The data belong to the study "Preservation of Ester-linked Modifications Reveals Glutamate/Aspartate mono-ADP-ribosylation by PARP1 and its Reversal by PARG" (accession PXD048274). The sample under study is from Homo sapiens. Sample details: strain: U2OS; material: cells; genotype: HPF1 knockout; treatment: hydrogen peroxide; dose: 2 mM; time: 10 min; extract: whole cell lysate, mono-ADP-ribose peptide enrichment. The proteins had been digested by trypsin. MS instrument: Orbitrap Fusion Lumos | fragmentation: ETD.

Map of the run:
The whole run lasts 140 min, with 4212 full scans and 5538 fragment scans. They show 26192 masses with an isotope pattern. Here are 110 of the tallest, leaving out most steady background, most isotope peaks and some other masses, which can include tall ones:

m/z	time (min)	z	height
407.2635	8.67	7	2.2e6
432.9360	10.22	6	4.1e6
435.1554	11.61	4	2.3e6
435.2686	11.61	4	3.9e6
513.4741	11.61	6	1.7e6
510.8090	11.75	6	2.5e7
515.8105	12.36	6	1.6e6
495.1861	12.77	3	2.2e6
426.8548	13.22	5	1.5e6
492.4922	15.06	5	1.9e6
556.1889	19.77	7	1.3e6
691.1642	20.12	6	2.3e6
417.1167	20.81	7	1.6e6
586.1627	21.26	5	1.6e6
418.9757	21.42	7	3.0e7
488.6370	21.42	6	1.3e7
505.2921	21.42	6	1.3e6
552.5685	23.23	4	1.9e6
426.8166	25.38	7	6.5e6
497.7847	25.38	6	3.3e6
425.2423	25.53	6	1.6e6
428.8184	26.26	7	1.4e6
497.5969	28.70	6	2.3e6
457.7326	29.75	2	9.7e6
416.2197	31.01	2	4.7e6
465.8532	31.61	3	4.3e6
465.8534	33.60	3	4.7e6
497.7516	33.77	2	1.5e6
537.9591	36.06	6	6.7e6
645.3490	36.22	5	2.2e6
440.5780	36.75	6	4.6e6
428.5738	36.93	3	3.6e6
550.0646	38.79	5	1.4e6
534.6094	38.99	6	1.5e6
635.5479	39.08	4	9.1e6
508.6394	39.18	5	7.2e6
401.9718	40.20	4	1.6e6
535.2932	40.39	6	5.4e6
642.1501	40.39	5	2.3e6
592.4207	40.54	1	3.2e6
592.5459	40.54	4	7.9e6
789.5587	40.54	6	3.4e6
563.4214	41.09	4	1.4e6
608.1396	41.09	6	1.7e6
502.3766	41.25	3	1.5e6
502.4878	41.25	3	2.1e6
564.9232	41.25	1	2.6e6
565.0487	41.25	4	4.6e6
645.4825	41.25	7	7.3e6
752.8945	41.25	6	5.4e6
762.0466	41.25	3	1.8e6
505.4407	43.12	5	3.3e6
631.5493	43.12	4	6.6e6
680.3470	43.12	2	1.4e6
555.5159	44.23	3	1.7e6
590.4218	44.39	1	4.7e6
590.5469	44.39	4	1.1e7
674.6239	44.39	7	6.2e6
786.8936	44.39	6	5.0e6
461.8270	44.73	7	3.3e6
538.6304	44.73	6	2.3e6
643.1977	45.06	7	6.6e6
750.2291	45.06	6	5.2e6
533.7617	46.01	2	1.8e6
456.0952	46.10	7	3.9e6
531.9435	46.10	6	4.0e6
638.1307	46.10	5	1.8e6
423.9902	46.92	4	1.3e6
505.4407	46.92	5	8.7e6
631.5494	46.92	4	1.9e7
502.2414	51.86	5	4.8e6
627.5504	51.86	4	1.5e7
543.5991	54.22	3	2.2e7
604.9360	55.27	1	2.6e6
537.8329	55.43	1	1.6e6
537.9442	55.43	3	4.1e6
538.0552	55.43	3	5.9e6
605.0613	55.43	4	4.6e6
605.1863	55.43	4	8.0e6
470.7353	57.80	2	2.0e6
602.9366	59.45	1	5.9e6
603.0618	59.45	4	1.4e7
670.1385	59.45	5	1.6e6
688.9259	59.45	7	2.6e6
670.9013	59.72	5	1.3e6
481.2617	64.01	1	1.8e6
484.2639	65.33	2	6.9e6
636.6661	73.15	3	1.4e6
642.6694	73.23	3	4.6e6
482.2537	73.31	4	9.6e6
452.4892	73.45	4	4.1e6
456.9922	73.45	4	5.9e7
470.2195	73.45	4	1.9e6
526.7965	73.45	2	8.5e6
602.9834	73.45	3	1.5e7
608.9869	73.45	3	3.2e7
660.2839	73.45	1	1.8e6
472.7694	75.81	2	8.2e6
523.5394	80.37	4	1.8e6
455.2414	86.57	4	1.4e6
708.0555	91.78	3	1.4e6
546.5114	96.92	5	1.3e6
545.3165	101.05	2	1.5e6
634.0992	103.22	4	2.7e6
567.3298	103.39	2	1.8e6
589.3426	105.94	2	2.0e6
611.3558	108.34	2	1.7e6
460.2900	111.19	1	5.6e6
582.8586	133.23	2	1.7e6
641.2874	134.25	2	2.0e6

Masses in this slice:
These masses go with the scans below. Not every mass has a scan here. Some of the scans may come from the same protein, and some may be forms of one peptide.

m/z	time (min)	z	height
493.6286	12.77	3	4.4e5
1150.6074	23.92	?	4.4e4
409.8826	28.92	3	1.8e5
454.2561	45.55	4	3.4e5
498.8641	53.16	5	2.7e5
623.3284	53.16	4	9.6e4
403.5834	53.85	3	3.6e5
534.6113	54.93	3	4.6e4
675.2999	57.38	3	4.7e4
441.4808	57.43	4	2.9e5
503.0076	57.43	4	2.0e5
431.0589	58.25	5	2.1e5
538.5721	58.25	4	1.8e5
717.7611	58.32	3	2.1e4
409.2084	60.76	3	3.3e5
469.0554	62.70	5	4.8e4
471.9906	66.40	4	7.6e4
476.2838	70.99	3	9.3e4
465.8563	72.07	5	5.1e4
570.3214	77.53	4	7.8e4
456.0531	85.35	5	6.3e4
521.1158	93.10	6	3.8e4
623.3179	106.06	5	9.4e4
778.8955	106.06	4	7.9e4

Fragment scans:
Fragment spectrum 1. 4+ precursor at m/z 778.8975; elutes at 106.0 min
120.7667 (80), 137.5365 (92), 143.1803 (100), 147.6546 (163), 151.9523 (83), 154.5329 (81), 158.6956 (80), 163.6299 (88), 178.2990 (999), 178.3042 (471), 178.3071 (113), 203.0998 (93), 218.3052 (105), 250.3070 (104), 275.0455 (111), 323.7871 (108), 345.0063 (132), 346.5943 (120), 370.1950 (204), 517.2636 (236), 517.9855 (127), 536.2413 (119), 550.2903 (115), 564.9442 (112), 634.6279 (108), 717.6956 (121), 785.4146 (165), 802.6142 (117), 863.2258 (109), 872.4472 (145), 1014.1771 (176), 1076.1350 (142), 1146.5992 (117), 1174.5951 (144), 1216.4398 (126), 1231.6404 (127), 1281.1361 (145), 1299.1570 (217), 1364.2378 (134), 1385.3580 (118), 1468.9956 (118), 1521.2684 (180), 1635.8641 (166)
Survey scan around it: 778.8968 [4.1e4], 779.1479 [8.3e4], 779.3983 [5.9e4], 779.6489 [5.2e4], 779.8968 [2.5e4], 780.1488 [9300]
Marked peaks:
- z3, 370.1950
- z4, 517.2636
- c8, 785.4146
- c9, 872.4472
- c24(2+), 1299.1570
What it could be:
#1 GEVAPDAKSFVLNLGKDSNNLC(+57.02)LHFNPR	60%
Source protein: Galectin-1 (LGALS1, P09382), if the peptide is right

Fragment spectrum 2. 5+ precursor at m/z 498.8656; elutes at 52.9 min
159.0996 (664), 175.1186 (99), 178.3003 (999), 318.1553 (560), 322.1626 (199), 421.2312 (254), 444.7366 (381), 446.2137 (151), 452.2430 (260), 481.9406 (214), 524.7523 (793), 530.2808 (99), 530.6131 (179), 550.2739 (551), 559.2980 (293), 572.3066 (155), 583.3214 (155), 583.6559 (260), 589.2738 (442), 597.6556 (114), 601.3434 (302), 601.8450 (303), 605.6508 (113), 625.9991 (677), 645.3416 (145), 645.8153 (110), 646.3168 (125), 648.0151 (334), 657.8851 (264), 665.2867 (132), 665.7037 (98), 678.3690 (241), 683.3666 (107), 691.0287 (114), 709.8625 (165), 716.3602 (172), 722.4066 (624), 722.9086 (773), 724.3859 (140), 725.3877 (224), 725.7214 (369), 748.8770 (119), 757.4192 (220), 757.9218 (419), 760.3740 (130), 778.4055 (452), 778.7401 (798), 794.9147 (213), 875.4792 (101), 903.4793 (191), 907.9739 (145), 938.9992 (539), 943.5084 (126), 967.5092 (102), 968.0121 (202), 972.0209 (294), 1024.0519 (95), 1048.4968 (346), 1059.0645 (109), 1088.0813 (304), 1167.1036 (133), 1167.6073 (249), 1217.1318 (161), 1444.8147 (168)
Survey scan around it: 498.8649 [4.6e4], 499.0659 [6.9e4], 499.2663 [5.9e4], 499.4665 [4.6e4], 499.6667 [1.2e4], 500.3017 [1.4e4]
Marked peaks:
- z1, 159.0996
- y1, 175.1186
- c2, 318.1553
- z2, 322.1626
- z3, 421.2312
- c8(2+), 444.7366
- c3, 446.2137
- z7(2+), 452.2430
- z12(3+), 481.9406
- c9(2+), 524.7523
- c14(3+), 530.2808
- c14(3+) iso1, 530.6131
- z4, 550.2739
- c4, 559.2980
- c10(2+), 589.2738
- z10(2+), 601.3434
- z10(2+) iso1, 601.8450
- z16(3+), 625.9991
- c11(2+), 645.8153
- c11(2+) iso1, 646.3168
- c17(3+), 648.0151
- z11(2+), 657.8851
- z5, 678.3690
- c18(3+), 691.0287
- c12(2+), 709.8625
- z12(2+), 722.4066
- z12(2+) iso1, 722.9086
- z19(3+), 725.3877
- z19(3+) iso1, 725.7214
- c7, 760.3740
- c20(3+), 778.4055
- c20(3+) iso1, 778.7401
- c14(2+), 794.9147
- z7, 903.4793
- c9, 1048.4968
- c20(2+), 1167.1036
- c20(2+) iso1, 1167.6073
- z12+H, 1444.8147
What it could be:
#1 YHQIGSGKC(+57.02)EIKVAQPKEVYR	99%
Source protein: Heterogeneous nuclear ribonucleoprotein D-like (HNRNPDL, O14979)

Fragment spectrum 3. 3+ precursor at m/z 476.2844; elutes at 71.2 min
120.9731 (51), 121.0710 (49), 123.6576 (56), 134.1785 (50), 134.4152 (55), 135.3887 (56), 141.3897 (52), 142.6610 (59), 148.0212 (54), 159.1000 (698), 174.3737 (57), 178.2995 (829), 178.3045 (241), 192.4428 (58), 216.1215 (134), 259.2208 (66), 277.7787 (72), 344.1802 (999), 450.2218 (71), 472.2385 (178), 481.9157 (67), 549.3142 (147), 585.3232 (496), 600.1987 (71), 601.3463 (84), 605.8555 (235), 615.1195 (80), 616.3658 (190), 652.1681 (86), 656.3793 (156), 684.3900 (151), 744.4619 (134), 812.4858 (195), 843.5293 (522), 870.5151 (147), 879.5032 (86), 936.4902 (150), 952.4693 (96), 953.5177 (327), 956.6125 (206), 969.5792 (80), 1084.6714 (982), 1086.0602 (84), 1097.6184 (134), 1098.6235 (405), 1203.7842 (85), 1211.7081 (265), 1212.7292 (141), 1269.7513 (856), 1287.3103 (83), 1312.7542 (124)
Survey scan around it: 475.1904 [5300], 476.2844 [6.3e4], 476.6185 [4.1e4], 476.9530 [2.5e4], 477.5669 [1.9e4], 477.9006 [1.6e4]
Marked peaks:
- z1, 159.1000
- z2, 216.1215
- z3, 344.1802
- z4, 472.2385
- z10(2+), 549.3142
- z5, 585.3232
- z11(2+), 605.8555
- c6, 616.3658
- z12(2+), 656.3793
- z6, 684.3900
- c7, 744.4619
- z7, 812.4858
- c8, 843.5293
- z8+H, 870.5151
- c9, 956.6125
- z9+H, 969.5792
- c10, 1084.6714
- z10, 1097.6184
- z10+H, 1098.6235
- z11+H, 1211.7081
- c11, 1212.7292
- c12, 1269.7513
- z12+H, 1312.7542
What it could be:
#1 VTLEVGKVIQQGR	99%
Source protein: Endothelial differentiation-related factor 1 (EDF1, O60869)

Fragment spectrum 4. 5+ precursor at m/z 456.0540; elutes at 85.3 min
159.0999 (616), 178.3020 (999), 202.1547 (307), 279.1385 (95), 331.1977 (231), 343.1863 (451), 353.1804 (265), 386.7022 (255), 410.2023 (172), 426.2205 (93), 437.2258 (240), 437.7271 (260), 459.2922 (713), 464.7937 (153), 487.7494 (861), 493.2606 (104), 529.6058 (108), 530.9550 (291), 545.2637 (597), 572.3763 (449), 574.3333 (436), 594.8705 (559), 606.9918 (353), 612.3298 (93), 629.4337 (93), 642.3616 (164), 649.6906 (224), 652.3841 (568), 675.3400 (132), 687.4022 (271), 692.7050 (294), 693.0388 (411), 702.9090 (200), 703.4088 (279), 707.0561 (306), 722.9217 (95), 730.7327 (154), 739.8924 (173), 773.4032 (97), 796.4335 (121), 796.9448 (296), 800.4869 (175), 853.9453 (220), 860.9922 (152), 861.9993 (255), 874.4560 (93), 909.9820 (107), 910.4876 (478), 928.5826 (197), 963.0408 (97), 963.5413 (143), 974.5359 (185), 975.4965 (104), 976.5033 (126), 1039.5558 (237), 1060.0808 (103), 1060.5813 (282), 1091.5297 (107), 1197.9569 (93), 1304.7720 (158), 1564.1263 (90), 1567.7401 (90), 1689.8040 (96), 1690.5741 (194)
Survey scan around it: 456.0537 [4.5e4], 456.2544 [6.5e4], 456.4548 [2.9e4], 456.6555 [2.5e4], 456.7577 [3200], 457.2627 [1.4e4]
Marked peaks:
- z1, 159.0999
- c2, 202.1547
- z5(2+), 279.1385
- c3, 331.1977
- z6(2+), 343.1863
- z3, 353.1804
- z7(2+), 386.7022
- z4, 410.2023
- y4, 426.2205
- z8(2+), 437.2258
- z8(2+) iso1, 437.7271
- c4, 459.2922
- c8(2+), 464.7937
- z9(2+), 487.7494
- z13(3+), 493.2606
- z14(3+), 530.9550
- z10(2+), 545.2637
- c5, 572.3763
- c15(3+), 574.3333
- c10(2+), 594.8705
- z16(3+), 606.9918
- c17(3+), 642.3616
- z17(3+), 649.6906
- c11(2+), 652.3841
- z12(2+), 675.3400
- c6, 687.4022
- z18(3+), 692.7050
- z18(3+) iso1, 693.0388
- c12(2+), 702.9090
- c12(2+) iso1, 703.4088
- c19(3+), 707.0561
- z7+H, 773.4032
- c14(2+), 796.9448
- c7, 800.4869
- c15(2+), 860.9922
- z8+H, 874.4560
- z16(2+), 909.9820
- c8, 928.5826
- c17(2+), 963.0408
- c17(2+) iso1, 963.5413
- z9+H, 975.4965
- z9+H iso1, 976.5033
- c19(2+), 1060.0808
What it could be:
#1 ALEKIDLKFIDTTSKFGHGR	99%
Source protein: Large ribosomal subunit protein uL3 (RPL3, P39023)

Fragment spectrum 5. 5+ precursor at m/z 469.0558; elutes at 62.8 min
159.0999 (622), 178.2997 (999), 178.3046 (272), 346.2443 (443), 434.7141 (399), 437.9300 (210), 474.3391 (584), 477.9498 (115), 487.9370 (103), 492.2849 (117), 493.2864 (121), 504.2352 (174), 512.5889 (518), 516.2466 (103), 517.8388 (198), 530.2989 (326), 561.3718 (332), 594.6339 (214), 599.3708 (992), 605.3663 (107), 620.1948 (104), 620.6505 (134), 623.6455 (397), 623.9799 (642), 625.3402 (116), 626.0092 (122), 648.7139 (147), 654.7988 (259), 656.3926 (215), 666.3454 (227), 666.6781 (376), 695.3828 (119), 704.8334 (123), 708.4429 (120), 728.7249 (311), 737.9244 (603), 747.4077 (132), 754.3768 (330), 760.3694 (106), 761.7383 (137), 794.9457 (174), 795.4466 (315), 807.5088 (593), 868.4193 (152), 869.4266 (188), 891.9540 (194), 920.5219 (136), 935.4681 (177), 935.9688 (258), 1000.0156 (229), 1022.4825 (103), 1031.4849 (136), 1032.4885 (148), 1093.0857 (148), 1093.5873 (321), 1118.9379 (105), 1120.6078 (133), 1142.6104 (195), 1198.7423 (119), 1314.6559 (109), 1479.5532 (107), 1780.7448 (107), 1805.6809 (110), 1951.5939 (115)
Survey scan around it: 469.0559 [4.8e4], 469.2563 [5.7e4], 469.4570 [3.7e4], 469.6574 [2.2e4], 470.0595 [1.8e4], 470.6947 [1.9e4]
Marked peaks:
- z1, 159.0999
- c3, 346.2443
- z7(2+), 434.7141
- c11(3+), 437.9300
- c4, 474.3391
- c12(3+), 492.2849
- z4, 504.2352
- z12(3+), 512.5889
- z8(2+), 516.2466
- c9(2+), 517.8388
- c13(3+), 530.2989
- c5, 561.3718
- z14(3+), 594.6339
- c10(2+), 599.3708
- z15(3+), 623.6455
- z15(3+) iso1, 623.9799
- z10(2+), 654.7988
- c11(2+), 656.3926
- z16(3+), 666.3454
- z16(3+) iso1, 666.6781
- c6, 708.4429
- c18(3+), 728.7249
- c12(2+), 737.9244
- z6, 754.3768
- c13(2+), 794.9457
- c13(2+) iso1, 795.4466
- c7, 807.5088
- z7, 868.4193
- z7+H, 869.4266
- z8, 1031.4849
- z8+H, 1032.4885
What it could be:
#1 SKIKSFVKVYNYNHLM(+15.99)PTR	99%
Source protein: Large ribosomal subunit protein eL27 (RPL27, P61353)

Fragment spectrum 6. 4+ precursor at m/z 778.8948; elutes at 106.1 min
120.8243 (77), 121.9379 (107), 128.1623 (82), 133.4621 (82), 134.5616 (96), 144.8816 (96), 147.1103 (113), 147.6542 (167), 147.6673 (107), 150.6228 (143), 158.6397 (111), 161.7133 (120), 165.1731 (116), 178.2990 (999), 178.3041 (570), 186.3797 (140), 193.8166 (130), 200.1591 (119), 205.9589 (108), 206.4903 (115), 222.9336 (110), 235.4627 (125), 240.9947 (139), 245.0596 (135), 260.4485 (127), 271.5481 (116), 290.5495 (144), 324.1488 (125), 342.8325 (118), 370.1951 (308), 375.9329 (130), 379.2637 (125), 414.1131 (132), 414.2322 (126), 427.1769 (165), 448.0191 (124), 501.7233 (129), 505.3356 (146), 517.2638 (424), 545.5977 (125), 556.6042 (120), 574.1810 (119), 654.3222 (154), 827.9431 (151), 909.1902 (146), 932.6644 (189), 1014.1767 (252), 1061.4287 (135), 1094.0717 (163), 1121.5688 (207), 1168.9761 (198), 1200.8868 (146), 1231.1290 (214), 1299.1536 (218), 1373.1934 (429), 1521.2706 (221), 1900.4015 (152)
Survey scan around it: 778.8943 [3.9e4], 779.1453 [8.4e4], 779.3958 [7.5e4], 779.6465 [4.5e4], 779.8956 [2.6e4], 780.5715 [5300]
Marked peaks:
- z3, 370.1951
- z4, 517.2638
- z5, 654.3222
- c21(2+), 1094.0717
- z19(2+), 1121.5688
- c24(2+), 1299.1536
What it could be:
#1 GEVAPDAKSFVLNLGKDSNNLC(+57.02)LHFNPR	60%
Source protein: Galectin-1 (LGALS1, P09382), if the peptide is right

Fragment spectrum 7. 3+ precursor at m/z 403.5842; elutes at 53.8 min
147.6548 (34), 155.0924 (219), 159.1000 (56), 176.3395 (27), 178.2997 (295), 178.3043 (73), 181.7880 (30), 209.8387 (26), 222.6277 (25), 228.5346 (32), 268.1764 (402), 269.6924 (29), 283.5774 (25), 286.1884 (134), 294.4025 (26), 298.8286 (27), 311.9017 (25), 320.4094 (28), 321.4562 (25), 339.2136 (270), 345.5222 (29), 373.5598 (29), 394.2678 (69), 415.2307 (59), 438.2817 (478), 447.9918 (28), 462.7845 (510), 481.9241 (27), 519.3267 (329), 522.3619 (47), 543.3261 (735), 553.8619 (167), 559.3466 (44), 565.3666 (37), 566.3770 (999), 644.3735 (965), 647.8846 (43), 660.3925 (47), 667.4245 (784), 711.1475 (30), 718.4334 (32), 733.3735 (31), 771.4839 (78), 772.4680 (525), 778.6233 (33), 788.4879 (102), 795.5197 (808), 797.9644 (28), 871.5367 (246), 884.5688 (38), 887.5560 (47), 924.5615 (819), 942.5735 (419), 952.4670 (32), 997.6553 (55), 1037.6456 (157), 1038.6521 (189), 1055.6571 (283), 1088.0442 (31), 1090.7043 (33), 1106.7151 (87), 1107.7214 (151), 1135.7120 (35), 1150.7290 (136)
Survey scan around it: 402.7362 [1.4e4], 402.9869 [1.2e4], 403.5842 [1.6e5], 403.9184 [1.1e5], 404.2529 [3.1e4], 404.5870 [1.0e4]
Marked peaks:
- c1, 155.0924
- c2, 268.1764
- z3, 286.1884
- c3, 339.2136
- z4, 415.2307
- c4, 438.2817
- c8(2+), 462.7845
- c9(2+), 519.3267
- z5, 543.3261
- y5, 559.3466
- c5-H, 565.3666
- c5, 566.3770
- z6, 644.3735
- y6, 660.3925
- c6, 667.4245
- z7, 772.4680
- y7, 788.4879
- c7, 795.5197
- z8, 871.5367
- y8, 887.5560
- c8, 924.5615
- z9, 942.5735
- c9, 1037.6456
- c9 iso1, 1038.6521
- z10, 1055.6571
- c10, 1150.7290
What it could be:
#1 HLAVKTKELLG	99%
Source protein: Ribosome-recycling factor, mitochondrial (MRRF, Q96E11)

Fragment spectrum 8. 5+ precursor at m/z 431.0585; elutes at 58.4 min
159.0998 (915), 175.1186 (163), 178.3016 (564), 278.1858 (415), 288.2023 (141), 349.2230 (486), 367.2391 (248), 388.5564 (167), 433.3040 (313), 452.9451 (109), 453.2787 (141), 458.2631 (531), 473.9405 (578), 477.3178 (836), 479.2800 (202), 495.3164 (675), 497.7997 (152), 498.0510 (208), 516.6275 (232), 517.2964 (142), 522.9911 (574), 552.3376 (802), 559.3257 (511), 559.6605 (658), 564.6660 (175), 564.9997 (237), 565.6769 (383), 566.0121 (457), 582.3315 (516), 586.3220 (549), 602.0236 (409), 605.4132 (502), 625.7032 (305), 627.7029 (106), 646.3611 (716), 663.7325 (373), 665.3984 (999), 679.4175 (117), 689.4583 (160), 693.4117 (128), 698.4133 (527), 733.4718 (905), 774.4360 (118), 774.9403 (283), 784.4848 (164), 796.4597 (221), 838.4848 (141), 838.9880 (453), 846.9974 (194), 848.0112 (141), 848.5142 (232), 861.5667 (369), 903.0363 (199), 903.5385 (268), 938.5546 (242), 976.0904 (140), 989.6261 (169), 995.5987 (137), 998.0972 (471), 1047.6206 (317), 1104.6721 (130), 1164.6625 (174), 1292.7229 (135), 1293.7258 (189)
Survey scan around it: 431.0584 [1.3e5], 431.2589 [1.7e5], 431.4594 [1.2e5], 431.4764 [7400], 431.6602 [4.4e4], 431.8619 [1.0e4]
Marked peaks:
- z1, 159.0998
- y1, 175.1186
- c2, 278.1858
- y2, 288.2023
- c3, 349.2230
- c6(2+), 367.2391
- z9(3+), 388.5564
- c11(3+), 452.9451
- c11(3+) iso1, 453.2787
- z3, 458.2631
- z11(3+), 473.9405
- c4, 477.3178
- c8(2+), 495.3164
- z12(3+), 516.6275
- c13(3+), 522.9911
- c9(2+), 552.3376
- z13(3+), 559.3257
- z13(3+) iso1, 559.6605
- c14(3+), 565.6769
- c14(3+) iso1, 566.0121
- z9(2+), 582.3315
- z4, 586.3220
- z14(3+), 602.0236
- c5, 605.4132
- z15(3+), 625.7032
- c15(3+), 627.7029
- z10(2+), 646.3611
- c16(3+), 665.3984
- c6, 733.4718
- z12(2+), 774.4360
- z6, 796.4597
- z13(2+), 838.4848
- c14(2+), 848.0112
- c14(2+) iso1, 848.5142
- c7, 861.5667
- c8, 989.6261
- z9+H, 1164.6625
- z10+H, 1292.7229
- z10+H iso1, 1293.7258
What it could be:
#1 FLAKKQKQNRPIPQWIR	99%
Source protein: Putative ribosomal protein eL39-like 5 (RPL39P5, Q59GN2) (or a close relative)

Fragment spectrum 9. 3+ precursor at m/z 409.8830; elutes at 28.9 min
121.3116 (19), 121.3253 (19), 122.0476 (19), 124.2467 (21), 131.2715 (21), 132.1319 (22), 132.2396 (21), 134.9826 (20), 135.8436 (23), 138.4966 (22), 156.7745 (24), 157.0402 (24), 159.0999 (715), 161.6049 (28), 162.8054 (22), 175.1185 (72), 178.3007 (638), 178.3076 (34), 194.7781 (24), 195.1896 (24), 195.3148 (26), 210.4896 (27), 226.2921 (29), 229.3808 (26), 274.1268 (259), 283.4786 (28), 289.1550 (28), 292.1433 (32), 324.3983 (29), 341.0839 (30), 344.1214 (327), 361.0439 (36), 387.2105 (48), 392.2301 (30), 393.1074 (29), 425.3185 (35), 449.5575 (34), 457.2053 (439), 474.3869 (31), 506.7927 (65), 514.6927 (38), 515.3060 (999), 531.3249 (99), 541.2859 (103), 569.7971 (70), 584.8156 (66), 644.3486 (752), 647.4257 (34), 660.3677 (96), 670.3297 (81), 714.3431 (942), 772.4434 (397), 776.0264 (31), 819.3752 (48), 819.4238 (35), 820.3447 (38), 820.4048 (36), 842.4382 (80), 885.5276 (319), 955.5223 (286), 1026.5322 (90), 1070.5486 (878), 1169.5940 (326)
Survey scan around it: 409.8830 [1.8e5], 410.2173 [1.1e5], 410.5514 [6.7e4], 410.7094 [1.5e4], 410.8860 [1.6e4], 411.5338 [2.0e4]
Marked peaks:
- z1, 159.0999
- y1, 175.1185
- z2, 274.1268
- z3, 387.2105
- z4, 515.3060
- y4, 531.3249
- c7, 714.3431
- c8, 842.4382
- c9, 955.5223
- c10, 1070.5486
What it could be:
#1 SQVAHSSKLDR	55%
Source protein: Protein BNIP5 (BNIP5, P0C671), if the peptide is right

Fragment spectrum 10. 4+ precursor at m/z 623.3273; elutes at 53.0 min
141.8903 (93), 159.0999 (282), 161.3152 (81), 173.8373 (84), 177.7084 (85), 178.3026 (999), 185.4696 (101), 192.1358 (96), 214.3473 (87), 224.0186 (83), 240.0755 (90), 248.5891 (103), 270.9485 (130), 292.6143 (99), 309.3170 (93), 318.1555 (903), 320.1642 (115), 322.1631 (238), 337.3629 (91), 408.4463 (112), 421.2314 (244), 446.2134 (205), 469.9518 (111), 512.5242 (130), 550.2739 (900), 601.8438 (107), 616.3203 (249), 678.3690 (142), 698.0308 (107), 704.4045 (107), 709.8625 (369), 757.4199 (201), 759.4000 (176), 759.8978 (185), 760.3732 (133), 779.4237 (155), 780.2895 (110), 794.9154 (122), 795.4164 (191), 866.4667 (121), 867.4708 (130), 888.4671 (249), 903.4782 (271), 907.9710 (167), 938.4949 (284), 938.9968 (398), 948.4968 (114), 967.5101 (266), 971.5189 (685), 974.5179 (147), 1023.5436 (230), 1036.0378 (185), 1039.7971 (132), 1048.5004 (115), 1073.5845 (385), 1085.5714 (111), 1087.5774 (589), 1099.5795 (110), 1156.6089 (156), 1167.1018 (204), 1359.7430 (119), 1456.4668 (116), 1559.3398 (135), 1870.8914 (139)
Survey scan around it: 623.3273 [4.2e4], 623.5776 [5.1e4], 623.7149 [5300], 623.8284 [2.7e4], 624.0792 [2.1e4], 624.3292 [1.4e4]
Same neutral mass as scan 2, in a different charge state and at about the same time. The peaks in common include scan 2's c14(2+), c20(2+), z1, z2, z3, z4, z5 and z7.
Marked peaks:
- z1, 159.0999
- c2, 318.1555
- z2, 322.1631
- z3, 421.2314
- c3, 446.2134
- z4, 550.2739
- c5, 616.3203
- z5, 678.3690
- c12(2+), 709.8625
- c13(2+), 759.4000
- c13(2+) iso1, 759.8978
- c7, 760.3732
- c14(2+), 794.9154
- c14(2+) iso1, 795.4164
- z14(2+), 866.4667
- c8, 888.4671
- z7, 903.4782
- z16(2+), 938.4949
- z16(2+) iso1, 938.9968
- c17(2+), 971.5189
- z8, 974.5179
- z18(2+), 1023.5436
- c18(2+), 1036.0378
- c9, 1048.5004
- z9, 1073.5845
- c19(2+), 1085.5714
- z19(2+), 1087.5774
- c20(2+), 1167.1018
What it could be:
#1 YHQIGSGKC(+57.02)EIKVAQPKEVYR	99%
Source protein: Heterogeneous nuclear ribonucleoprotein D-like (HNRNPDL, O14979)

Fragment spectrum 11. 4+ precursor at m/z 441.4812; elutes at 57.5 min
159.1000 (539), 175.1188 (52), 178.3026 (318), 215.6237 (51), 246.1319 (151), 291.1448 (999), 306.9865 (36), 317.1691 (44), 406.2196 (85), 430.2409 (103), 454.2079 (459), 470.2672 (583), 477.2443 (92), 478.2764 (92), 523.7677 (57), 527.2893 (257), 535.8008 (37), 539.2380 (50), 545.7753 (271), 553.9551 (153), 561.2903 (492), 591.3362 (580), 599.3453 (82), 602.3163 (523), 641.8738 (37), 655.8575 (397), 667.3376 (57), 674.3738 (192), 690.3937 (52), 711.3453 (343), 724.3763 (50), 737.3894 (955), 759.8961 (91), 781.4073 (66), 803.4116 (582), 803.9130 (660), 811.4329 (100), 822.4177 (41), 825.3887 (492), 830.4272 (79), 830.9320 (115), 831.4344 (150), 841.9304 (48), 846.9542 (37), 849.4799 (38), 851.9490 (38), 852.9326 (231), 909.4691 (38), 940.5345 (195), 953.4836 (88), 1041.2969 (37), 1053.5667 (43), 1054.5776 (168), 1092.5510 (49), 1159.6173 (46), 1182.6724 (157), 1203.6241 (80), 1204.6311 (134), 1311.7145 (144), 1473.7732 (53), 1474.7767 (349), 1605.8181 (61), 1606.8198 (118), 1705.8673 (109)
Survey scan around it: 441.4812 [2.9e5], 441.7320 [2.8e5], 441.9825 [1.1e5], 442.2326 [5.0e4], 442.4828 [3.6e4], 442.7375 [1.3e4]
Marked peaks:
- z1, 159.1000
- y1, 175.1188
- z2, 246.1319
- c2, 291.1448
- z3, 317.1691
- z7(2+), 406.2196
- y4, 430.2409
- c3, 454.2079
- z8(2+), 470.2672
- c7(2+), 477.2443
- z9(2+), 527.2893
- c8(2+), 545.7753
- z13(3+), 553.9551
- z5, 561.2903
- z10(2+), 591.3362
- c9(2+), 602.3163
- z11(2+), 655.8575
- z6, 674.3738
- y6, 690.3937
- c5, 711.3453
- c11(2+), 724.3763
- z12(2+), 737.3894
- c12(2+), 759.8961
- c13(2+), 803.4116
- c13(2+) iso1, 803.9130
- z7, 811.4329
- c6, 825.3887
- z13(2+), 830.4272
- z13(2+) iso1, 830.9320
- z13(2+) iso2, 831.4344
- z8+H, 940.5345
- c7, 953.4836
- z9, 1053.5667
- z9+H, 1054.5776
- z10+H, 1182.6724
- c9, 1203.6241
- z11+H, 1311.7145
- z12, 1473.7732
- z12+H, 1474.7767
- c13, 1605.8181
What it could be:
#1 SWYEKNKHIFPASR	99%
Source protein: Protein FAM50A (FAM50A, Q14320) (or a close relative)

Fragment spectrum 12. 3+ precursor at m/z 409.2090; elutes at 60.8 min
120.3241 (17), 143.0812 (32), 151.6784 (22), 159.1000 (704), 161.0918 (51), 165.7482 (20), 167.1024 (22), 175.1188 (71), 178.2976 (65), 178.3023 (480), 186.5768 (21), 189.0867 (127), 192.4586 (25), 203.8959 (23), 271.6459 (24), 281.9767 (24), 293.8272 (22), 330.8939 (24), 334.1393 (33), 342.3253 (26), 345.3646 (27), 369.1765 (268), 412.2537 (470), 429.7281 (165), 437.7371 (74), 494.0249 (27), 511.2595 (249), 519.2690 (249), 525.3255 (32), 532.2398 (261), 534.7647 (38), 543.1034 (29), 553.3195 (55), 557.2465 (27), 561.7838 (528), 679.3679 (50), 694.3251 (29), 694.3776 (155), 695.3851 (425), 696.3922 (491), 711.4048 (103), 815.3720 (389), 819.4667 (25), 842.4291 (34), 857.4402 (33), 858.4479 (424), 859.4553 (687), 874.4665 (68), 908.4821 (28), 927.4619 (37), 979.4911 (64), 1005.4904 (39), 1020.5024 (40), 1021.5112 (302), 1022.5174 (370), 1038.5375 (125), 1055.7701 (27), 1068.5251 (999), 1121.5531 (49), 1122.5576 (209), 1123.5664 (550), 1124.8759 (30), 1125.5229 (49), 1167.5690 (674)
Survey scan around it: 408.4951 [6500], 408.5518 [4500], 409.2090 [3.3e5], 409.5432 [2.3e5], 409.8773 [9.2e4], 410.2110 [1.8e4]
Marked peaks:
- z1, 159.1000
- y1, 175.1188
- c3, 369.1765
- z3, 412.2537
- z6(2+), 429.7281
- z7(2+), 511.2595
- y4, 525.3255
- c4, 532.2398
- c8(2+), 534.7647
- z8(2+), 561.7838
- z5, 695.3851
- z5+H, 696.3922
- y5, 711.4048
- c6, 815.3720
- z6, 858.4479
- z6+H, 859.4553
- y6, 874.4665
- z7, 1021.5112
- z7+H, 1022.5174
- c8, 1068.5251
- z8, 1122.5576
- z8+H, 1123.5664
What it could be:
#1 STYYWPRPR	99%
Source protein: G antigen 12G (GAGE12G, P0CL81) (or a close relative)

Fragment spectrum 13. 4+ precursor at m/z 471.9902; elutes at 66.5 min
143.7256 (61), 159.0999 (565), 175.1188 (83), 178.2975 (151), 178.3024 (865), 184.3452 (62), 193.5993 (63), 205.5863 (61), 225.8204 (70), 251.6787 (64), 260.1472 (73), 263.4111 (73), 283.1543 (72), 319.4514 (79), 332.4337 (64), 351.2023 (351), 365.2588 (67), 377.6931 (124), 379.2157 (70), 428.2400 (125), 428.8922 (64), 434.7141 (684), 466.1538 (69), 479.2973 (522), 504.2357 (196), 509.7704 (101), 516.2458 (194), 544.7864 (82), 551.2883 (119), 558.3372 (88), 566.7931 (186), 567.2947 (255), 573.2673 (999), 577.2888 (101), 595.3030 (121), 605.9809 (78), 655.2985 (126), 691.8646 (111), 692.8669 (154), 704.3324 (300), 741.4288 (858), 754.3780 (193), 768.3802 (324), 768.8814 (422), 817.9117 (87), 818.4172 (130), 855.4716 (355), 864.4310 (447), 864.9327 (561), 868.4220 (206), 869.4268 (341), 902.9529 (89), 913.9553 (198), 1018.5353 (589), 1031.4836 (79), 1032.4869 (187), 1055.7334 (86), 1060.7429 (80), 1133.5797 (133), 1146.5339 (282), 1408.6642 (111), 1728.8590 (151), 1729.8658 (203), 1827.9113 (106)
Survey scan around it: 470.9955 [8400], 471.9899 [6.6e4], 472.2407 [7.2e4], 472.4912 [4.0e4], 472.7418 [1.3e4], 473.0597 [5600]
Against scan 5, the neutral mass is about 456.31 Da lighter. Recurring here: scan 5's z1, z4, z6, z7, z7(2+), z8 and z8(2+). Shifted by that mass, divided by the ion's charge: that scan's c7 to 351.2023 (c3 here), c11(2+) to 428.2400 (c7(2+) here), c12(2+) to 509.7704 (c8(2+) here), c13(2+) to 566.7931 (c9(2+) here).
Marked peaks:
- z1, 159.0999
- y1, 175.1188
- z2, 260.1472
- c3, 351.2023
- z6(2+), 377.6931
- c7(2+), 428.2400
- z7(2+), 434.7141
- c4, 479.2973
- z4, 504.2357
- c8(2+), 509.7704
- z8(2+), 516.2458
- c9(2+), 566.7931
- c9(2+) iso1, 567.2947
- z9(2+), 573.2673
- c11(2+), 691.8646
- z11(2+), 704.3324
- c6, 741.4288
- z6, 754.3780
- z12(2+), 768.3802
- z12(2+) iso1, 768.8814
- z13(2+), 817.9117
- z13(2+) iso1, 818.4172
- c7, 855.4716
- c14(2+), 864.4310
- c14(2+) iso1, 864.9327
- z7, 868.4220
- z7+H, 869.4268
- c8, 1018.5353
- z8, 1031.4836
- z8+H, 1032.4869
- z9+H, 1146.5339
- z11+H, 1408.6642
What it could be:
#1 SFVKVYNYNHLM(+15.99)PTR	99%
Source protein: Large ribosomal subunit protein eL27 (RPL27, P61353)

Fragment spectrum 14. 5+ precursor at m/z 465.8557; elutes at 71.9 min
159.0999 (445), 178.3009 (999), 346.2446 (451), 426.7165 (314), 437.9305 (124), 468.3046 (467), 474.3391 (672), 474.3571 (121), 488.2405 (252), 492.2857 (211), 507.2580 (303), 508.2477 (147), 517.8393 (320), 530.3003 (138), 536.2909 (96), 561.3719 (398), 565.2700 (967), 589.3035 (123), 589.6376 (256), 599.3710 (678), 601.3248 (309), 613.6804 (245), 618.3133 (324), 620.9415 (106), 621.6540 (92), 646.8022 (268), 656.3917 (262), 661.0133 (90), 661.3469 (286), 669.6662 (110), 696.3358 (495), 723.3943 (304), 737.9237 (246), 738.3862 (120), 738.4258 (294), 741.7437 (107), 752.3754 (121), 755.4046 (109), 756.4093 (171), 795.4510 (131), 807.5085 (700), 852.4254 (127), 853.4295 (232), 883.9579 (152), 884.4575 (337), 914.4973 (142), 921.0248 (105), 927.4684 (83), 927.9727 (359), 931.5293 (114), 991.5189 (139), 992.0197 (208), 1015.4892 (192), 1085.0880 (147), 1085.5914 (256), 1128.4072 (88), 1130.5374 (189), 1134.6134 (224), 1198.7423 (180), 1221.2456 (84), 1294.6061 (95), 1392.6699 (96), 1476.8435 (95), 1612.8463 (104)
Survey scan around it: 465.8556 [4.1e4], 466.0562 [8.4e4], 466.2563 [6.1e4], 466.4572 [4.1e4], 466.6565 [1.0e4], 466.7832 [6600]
Compared with scan 5, the neutral mass is about 16.00 Da lighter. The peaks in common include scan 5's c9(2+), c10(2+), c11(2+), c11(3+), c12(2+), c12(3+), c13(3+) and z1. Shifted by that mass, divided by the ion's charge: scan 5's c18(3+) to 723.3943, z4 to 488.2405, z6 to 738.3862, z7 to 852.4254, z7(2+) to 426.7165.
Marked peaks:
- z1, 159.0999
- c3, 346.2446
- z7(2+), 426.7165
- c11(3+), 437.9305
- c8(2+), 468.3046
- c4, 474.3391
- z4, 488.2405
- c12(3+), 492.2857
- z12(3+), 507.2580
- z8(2+), 508.2477
- c9(2+), 517.8393
- c13(3+), 530.3003
- c5, 561.3719
- z9(2+), 565.2700
- z14(3+), 589.3035
- z14(3+) iso1, 589.6376
- c10(2+), 599.3710
- z5, 601.3248
- c15(3+), 613.6804
- z15(3+), 618.3133
- z10(2+), 646.8022
- c11(2+), 656.3917
- z16(3+), 661.0133
- z11(2+), 696.3358
- c18(3+), 723.3943
- c12(2+), 737.9237
- z6, 738.3862
- c12(2+) iso1, 738.4258
- c7, 807.5085
- z7, 852.4254
- z7+H, 853.4295
- z8, 1015.4892
- z9+H, 1130.5374
- z11+H, 1392.6699
What it could be:
#1 SKIKSFVKVYNYNHLMPTR	99%
Source protein: Large ribosomal subunit protein eL27 (RPL27, P61353)

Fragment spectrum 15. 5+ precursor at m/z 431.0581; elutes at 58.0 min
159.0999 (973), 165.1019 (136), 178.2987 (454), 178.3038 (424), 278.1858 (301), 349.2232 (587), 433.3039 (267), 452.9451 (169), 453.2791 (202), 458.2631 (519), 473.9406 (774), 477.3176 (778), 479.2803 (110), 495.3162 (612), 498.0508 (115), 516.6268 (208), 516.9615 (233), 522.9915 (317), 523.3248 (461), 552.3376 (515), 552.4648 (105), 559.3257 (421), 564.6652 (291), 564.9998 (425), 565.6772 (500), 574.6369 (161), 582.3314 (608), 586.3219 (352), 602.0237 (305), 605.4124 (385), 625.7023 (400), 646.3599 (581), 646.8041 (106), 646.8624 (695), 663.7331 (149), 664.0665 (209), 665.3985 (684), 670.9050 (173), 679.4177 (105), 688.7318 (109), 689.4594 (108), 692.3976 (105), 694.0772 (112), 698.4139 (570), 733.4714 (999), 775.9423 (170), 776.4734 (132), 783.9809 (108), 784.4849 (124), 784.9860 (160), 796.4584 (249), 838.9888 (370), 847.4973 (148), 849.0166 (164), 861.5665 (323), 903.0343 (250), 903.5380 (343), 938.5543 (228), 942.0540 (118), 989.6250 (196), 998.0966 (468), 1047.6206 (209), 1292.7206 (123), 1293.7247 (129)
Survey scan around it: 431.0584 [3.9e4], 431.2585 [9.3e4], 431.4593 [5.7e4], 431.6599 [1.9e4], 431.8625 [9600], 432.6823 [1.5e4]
The same precursor as scan 8 and at about the same time. The peaks in common include scan 8's z6, z9(2+), z10(2+), z11(3+), z12(3+), z13(3+), z14(3+) and z15(3+).
Marked peaks:
- z1, 159.0999
- c1, 165.1019
- c2, 278.1858
- c3, 349.2232
- c11(3+), 452.9451
- c11(3+) iso1, 453.2791
- z3, 458.2631
- z11(3+), 473.9406
- c4, 477.3176
- c8(2+), 495.3162
- z12(3+), 516.6268
- z12(3+) iso1, 516.9615
- c13(3+), 522.9915
- c13(3+) iso1, 523.3248
- c9(2+), 552.3376
- z13(3+), 559.3257
- c14(3+), 565.6772
- z9(2+), 582.3314
- z4, 586.3219
- z14(3+), 602.0237
- c5, 605.4124
- z15(3+), 625.7023
- z10(2+), 646.3599
- z10(2+) iso1, 646.8624
- c16(3+), 665.3985
- c6, 733.4714
- c13(2+), 783.9809
- c13(2+) iso1, 784.4849
- c13(2+) iso2, 784.9860
- z6, 796.4584
- c7, 861.5665
- c8, 989.6250
- z10+H, 1292.7206
- z10+H iso1, 1293.7247
What it could be:
#1 FLAKKQKQNRPIPQWIR	99%
Source protein: Putative ribosomal protein eL39-like 5 (RPL39P5, Q59GN2) (or a close relative)

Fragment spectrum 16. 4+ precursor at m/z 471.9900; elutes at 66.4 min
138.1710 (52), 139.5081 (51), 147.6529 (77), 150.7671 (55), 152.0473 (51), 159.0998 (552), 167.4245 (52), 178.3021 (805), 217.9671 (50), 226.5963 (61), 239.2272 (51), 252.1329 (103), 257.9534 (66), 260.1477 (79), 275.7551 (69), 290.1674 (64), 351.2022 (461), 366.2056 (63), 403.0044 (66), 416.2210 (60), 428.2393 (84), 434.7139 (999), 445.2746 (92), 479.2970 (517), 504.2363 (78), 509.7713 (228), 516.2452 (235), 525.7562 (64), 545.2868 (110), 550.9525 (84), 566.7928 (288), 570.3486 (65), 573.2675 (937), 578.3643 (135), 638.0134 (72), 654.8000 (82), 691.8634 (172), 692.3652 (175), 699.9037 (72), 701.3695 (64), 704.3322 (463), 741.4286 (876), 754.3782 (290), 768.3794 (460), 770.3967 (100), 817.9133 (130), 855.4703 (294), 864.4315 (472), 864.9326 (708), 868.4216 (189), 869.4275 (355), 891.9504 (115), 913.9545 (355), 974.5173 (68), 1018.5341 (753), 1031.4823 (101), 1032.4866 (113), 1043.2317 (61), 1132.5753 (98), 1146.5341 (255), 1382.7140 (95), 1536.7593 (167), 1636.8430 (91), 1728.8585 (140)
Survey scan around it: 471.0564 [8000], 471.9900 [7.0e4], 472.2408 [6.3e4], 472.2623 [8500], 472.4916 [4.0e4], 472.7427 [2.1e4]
The same precursor as scan 13 and at about the same time. Shared peaks include that scan's z7, z7(2+), z8, z8(2+), z9(2+), z11(2+), z12(2+) and z13(2+).
Marked peaks:
- z1, 159.0998
- c2, 252.1329
- z2, 260.1477
- c3, 351.2022
- c7(2+), 428.2393
- z7(2+), 434.7139
- c4, 479.2970
- z4, 504.2363
- c8(2+), 509.7713
- z8(2+), 516.2452
- c9(2+), 566.7928
- z9(2+), 573.2675
- c5, 578.3643
- z10(2+), 654.8000
- c11(2+), 691.8634
- c11(2+) iso1, 692.3652
- z11(2+), 704.3322
- c6, 741.4286
- z6, 754.3782
- z12(2+), 768.3794
- y6, 770.3967
- z13(2+), 817.9133
- c7, 855.4703
- c14(2+), 864.4315
- c14(2+) iso1, 864.9326
- z7, 868.4216
- z7+H, 869.4275
- c8, 1018.5341
- z8, 1031.4823
- z8+H, 1032.4866
- c9, 1132.5753
- z9+H, 1146.5341
- c11, 1382.7140
- z12+H, 1536.7593
What it could be:
#1 SFVKVYNYNHLM(+15.99)PTR	98%
Source protein: Large ribosomal subunit protein eL27 (RPL27, P61353)

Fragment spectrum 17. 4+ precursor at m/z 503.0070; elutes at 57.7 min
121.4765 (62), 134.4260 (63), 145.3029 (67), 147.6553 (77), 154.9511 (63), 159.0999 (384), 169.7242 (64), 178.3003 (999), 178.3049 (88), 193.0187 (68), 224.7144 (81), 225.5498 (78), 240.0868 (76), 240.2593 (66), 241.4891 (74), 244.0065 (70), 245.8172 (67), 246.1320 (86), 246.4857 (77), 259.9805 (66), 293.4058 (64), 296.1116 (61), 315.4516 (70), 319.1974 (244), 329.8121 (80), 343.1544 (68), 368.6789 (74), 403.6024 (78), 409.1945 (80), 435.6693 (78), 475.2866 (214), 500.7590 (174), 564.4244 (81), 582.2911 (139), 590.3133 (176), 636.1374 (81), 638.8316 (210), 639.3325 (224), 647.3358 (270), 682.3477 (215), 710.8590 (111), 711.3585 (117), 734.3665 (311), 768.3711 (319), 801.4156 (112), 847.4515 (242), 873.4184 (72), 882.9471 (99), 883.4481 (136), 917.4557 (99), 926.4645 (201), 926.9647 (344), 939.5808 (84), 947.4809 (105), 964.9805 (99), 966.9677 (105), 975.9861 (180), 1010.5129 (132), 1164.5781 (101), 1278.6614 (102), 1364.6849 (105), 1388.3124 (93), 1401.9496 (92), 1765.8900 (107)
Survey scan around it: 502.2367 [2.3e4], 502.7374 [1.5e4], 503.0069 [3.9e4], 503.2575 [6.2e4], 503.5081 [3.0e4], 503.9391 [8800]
Marked peaks:
- z1, 159.0999
- z2, 246.1320
- c3, 319.1974
- z3, 409.1945
- c5, 475.2866
- z8(2+), 500.7590
- z9(2+), 582.2911
- c6, 590.3133
- z10(2+), 638.8316
- z10(2+) iso1, 639.3325
- c7, 647.3358
- z11(2+), 682.3477
- z12(2+), 710.8590
- z12(2+) iso1, 711.3585
- c8, 734.3665
- z13(2+), 768.3711
- c15(2+), 801.4156
- c9, 847.4515
- z7+H, 873.4184
- c16(2+), 882.9471
- c16(2+) iso1, 883.4481
- c17(2+), 926.4645
- c17(2+) iso1, 926.9647
- c10, 1010.5129
- z9+H, 1164.5781
What it could be:
#1 TTVGVDGSLYKTHPQYSR	99%
Source protein: Hexokinase-1 (HK1, P19367)

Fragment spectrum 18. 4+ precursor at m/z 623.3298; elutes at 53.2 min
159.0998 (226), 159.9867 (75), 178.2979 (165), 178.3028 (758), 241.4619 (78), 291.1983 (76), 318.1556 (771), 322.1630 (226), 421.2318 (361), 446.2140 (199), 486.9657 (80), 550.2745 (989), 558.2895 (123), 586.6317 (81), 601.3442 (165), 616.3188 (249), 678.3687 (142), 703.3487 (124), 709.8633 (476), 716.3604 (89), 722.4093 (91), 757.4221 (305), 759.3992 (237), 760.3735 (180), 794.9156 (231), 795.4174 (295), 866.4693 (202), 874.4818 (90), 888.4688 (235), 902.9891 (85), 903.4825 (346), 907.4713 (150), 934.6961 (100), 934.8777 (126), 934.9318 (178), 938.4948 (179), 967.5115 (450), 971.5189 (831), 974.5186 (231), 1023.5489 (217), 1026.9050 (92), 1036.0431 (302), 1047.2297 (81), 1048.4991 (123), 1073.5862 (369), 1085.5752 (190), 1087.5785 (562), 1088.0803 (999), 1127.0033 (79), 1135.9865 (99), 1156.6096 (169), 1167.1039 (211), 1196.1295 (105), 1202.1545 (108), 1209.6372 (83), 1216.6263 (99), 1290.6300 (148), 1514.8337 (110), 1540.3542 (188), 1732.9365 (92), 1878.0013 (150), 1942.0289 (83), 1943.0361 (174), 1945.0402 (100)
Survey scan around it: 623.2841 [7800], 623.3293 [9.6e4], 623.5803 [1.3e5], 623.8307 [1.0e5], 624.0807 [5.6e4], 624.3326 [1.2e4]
Same neutral mass as scan 2, in a different charge state and at about the same time. Shared peaks include scan 2's z1, z2, z3, z4, z5, z7, z10(2+) and z12(2+).
Marked peaks:
- z1, 159.0998
- c2, 318.1556
- z2, 322.1630
- z3, 421.2318
- c3, 446.2140
- z4, 550.2745
- c4-H, 558.2895
- z10(2+), 601.3442
- c5, 616.3188
- z5, 678.3687
- c6, 703.3487
- c12(2+), 709.8633
- z12(2+), 722.4093
- c13(2+), 759.3992
- c7, 760.3735
- c14(2+), 794.9156
- c14(2+) iso1, 795.4174
- z14(2+), 866.4693
- c8, 888.4688
- z7, 903.4825
- c16(2+), 907.4713
- z16(2+), 938.4948
- c17(2+), 971.5189
- z8, 974.5186
- z18(2+), 1023.5489
- c18(2+), 1036.0431
- c9, 1048.4991
- z9, 1073.5862
- c19(2+), 1085.5752
- z19(2+), 1087.5785
- z19(2+) iso1, 1088.0803
- c20(2+), 1167.1039
- c11, 1290.6300
- z14+H, 1732.9365
- c17, 1942.0289
- c17 iso1, 1943.0361
What it could be:
#1 YHQIGSGKC(+57.02)EIKVAQPKEVYR	99%
Source protein: Heterogeneous nuclear ribonucleoprotein D-like (HNRNPDL, O14979)

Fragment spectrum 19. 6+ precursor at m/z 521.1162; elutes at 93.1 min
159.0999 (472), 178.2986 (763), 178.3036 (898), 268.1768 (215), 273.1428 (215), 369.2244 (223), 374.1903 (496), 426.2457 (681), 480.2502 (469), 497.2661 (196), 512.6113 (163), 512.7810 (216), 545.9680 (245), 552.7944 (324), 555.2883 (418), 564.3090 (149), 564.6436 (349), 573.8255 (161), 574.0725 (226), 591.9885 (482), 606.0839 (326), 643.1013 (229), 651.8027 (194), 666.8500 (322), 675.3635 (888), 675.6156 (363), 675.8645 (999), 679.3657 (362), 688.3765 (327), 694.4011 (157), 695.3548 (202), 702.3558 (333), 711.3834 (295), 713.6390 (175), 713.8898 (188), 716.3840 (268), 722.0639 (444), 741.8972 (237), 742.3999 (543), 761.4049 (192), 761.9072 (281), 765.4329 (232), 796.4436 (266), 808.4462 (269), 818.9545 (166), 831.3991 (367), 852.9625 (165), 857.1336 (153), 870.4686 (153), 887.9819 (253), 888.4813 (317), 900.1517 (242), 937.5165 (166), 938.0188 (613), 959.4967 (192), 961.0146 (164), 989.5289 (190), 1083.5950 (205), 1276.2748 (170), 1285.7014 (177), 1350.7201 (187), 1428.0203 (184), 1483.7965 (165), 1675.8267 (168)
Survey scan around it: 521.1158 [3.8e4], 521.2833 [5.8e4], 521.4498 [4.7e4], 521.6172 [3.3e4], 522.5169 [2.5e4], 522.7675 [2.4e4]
Marked peaks:
- z1, 159.0999
- c2, 268.1768
- z2, 273.1428
- c3, 369.2244
- z3, 374.1903
- c4, 426.2457
- c8(2+), 480.2502
- z9(2+), 552.7944
- c5, 555.2883
- c15(3+), 564.6436
- z16(3+), 591.9885
- z11(2+), 666.8500
- c11(2+), 675.3635
- c11(2+) iso1, 675.8645
- z18(3+), 679.3657
- c6, 702.3558
- z12(2+), 716.3840
- z19(3+), 722.0639
- c13(2+), 761.4049
- c13(2+) iso1, 761.9072
- c7, 831.3991
- z7, 870.4686
- c8, 959.4967
What it could be:
#1 HLTGEFEKKYVATLGVEVHPLVFHTNR	99%
Source protein: GTP-binding nuclear protein Ran (RAN, P62826)

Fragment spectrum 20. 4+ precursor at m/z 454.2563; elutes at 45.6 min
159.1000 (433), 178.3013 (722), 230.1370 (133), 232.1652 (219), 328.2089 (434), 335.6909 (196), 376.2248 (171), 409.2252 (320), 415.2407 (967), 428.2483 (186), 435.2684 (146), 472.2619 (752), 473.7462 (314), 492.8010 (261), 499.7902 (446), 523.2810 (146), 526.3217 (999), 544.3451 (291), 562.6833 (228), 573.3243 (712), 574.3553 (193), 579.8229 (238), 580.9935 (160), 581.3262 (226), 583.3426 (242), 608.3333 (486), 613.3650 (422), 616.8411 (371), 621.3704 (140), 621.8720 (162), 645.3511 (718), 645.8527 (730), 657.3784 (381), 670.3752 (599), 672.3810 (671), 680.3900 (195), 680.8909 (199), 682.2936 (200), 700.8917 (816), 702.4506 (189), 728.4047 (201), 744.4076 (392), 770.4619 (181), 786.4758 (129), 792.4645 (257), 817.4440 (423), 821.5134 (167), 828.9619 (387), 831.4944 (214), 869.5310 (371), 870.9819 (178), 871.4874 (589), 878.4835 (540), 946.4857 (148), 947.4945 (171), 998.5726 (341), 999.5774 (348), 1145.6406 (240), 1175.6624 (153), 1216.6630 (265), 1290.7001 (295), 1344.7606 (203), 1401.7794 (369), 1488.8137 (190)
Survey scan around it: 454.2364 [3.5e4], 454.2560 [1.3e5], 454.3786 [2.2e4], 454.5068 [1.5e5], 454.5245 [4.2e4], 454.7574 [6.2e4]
Marked peaks:
- z1, 159.1000
- z2, 230.1370
- c3, 328.2089
- z7(2+), 335.6909
- z8(2+), 409.2252
- c4, 415.2407
- c9(2+), 435.2684
- c5, 472.2619
- z9(2+), 473.7462
- c10(2+), 499.7902
- z10(2+), 523.2810
- z5, 526.3217
- c11(2+), 573.3243
- z11(2+), 579.8229
- z17(3+), 580.9935
- z17(3+) iso1, 581.3262
- z6, 583.3426
- z12(2+), 608.3333
- c12(2+), 616.8411
- c13(2+), 645.3511
- c13(2+) iso1, 645.8527
- c7, 657.3784
- z7, 670.3752
- z13(2+), 672.3810
- z14(2+), 700.8917
- z15(2+), 744.4076
- c8, 770.4619
- z8, 817.4440
- c17(2+), 828.9619
- c9, 869.5310
- z17(2+), 870.9819
- z9, 946.4857
- z9+H, 947.4945
- c10, 998.5726
- c10 iso1, 999.5774
- c11, 1145.6406
- z12+H, 1216.6630
- z13+H, 1344.7606
- z14+H, 1401.7794
- z15+H, 1488.8137
What it could be:
#1 GRPSGKGIVEFSGKPAAR	99%
Source protein: Non-POU domain-containing octamer-binding protein (NONO, Q15233)

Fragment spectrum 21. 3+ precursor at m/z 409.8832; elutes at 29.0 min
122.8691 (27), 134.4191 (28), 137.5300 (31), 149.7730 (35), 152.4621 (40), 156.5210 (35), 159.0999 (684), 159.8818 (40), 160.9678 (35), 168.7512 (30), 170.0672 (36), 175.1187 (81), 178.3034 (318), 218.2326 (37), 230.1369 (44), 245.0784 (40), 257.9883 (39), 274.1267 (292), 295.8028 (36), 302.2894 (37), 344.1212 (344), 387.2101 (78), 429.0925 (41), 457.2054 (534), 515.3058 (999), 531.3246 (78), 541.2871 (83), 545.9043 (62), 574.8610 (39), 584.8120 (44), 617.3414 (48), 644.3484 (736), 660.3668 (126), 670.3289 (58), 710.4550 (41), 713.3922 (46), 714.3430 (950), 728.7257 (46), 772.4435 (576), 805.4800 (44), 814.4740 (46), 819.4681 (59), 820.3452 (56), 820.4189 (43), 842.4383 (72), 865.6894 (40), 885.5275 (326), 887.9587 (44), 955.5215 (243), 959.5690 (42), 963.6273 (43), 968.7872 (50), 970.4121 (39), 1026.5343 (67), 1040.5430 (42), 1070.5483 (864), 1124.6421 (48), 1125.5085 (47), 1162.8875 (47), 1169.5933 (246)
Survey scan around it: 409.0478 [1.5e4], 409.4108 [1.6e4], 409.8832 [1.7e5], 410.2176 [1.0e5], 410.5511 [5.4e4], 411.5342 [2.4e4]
Marked peaks:
- z1, 159.0999
- y1, 175.1187
- z2, 274.1267
- z3, 387.2101
- z4, 515.3058
- y4, 531.3246
- c7, 714.3430
- c8, 842.4383
- c9, 955.5215
- c10, 1070.5483
What it could be:
#1 SQVAHSSKLDR	65%
Source protein: Protein BNIP5 (BNIP5, P0C671), if the peptide is right

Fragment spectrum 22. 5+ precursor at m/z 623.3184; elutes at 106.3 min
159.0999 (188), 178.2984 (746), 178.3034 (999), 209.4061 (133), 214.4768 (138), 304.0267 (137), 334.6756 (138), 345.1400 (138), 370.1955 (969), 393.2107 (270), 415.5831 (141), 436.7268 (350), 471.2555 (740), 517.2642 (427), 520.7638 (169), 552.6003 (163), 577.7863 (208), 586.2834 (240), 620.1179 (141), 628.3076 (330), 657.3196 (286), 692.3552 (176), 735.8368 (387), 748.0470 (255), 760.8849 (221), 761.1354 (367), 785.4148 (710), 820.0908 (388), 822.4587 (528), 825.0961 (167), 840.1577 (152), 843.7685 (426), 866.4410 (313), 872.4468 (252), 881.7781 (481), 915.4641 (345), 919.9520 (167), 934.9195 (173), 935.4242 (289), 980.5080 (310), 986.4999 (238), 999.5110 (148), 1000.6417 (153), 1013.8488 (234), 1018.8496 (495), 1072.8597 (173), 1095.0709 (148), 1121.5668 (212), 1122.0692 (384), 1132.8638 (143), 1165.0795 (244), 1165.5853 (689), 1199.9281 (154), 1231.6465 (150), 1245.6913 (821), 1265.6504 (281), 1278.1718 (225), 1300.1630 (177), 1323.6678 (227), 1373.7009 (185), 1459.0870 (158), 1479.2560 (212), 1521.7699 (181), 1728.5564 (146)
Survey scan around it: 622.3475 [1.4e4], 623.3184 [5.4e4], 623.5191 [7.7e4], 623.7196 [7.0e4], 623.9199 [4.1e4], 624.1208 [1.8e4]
Marked peaks:
- z1, 159.0999
- z3, 370.1955
- c8(2+), 393.2107
- c9(2+), 436.7268
- c5, 471.2555
- z4, 517.2642
- z8(2+), 520.7638
- z14(3+), 552.6003
- z9(2+), 577.7863
- c6, 586.2834
- z16(3+), 628.3076
- c7, 657.3196
- z12(2+), 735.8368
- z19(3+), 748.0470
- c8, 785.4148
- c16(2+), 822.4587
- c24(3+), 866.4410
- c9, 872.4468
- z23(3+), 881.7781
- c25(3+), 915.4641
- c19(2+), 980.5080
- z27(3+), 1013.8488
- z19(2+), 1121.5668
- z19(2+) iso1, 1122.0692
- z20(2+), 1165.0795
What it could be:
#1 GEVAPDAKSFVLNLGKDSNNLC(+57.02)LHFNPR	99%
Source protein: Galectin-1 (LGALS1, P09382)

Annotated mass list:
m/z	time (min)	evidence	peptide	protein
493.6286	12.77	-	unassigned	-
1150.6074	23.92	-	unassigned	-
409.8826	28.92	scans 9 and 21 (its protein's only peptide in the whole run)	SQVAHSSKLDR (uncertain)	BNIP5, if the peptide is right (rests on one peptide)
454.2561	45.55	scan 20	GRPSGKGIVEFSGKPAAR	NONO
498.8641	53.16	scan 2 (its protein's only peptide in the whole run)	YHQIGSGKC(+57.02)EIKVAQPKEVYR	HNRNPDL (rests on one peptide)
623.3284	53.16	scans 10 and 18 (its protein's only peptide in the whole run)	YHQIGSGKC(+57.02)EIKVAQPKEVYR	HNRNPDL (rests on one peptide)
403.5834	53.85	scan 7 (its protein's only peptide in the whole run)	HLAVKTKELLG	MRRF (rests on one peptide)
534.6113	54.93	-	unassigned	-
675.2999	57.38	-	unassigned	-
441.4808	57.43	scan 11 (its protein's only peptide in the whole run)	SWYEKNKHIFPASR	FAM50A (or a close relative) (rests on one peptide)
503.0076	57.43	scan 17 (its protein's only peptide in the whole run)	TTVGVDGSLYKTHPQYSR	HK1 (rests on one peptide)
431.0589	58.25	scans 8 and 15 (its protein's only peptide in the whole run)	FLAKKQKQNRPIPQWIR	RPL39P5 (or a close relative) (rests on one peptide)
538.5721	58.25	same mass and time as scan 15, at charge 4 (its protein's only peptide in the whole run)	FLAKKQKQNRPIPQWIR	RPL39P5 (or a close relative) (rests on one peptide)
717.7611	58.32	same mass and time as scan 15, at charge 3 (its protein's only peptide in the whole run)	FLAKKQKQNRPIPQWIR	RPL39P5 (or a close relative) (rests on one peptide)
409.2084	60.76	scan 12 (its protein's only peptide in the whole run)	STYYWPRPR	GAGE12G (or a close relative) (rests on one peptide)
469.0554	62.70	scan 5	SKIKSFVKVYNYNHLM(+15.99)PTR	RPL27
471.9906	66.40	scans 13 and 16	SFVKVYNYNHLM(+15.99)PTR	RPL27
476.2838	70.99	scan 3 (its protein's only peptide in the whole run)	VTLEVGKVIQQGR	EDF1 (rests on one peptide)
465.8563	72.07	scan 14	SKIKSFVKVYNYNHLMPTR	RPL27
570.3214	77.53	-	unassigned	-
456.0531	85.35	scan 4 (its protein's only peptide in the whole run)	ALEKIDLKFIDTTSKFGHGR	RPL3 (rests on one peptide)
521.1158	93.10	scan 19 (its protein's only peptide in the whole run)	HLTGEFEKKYVATLGVEVHPLVFHTNR	RAN (rests on one peptide)
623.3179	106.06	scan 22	GEVAPDAKSFVLNLGKDSNNLC(+57.02)LHFNPR	LGALS1
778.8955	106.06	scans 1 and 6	GEVAPDAKSFVLNLGKDSNNLC(+57.02)LHFNPR (uncertain)	LGALS1, if the peptide is right

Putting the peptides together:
- Scans 5, 13, 14 and 16: 2 peptides of Large ribosomal subunit protein eL27 (RPL27, P61353). These scans cover residues 66-84 of its 136 residues.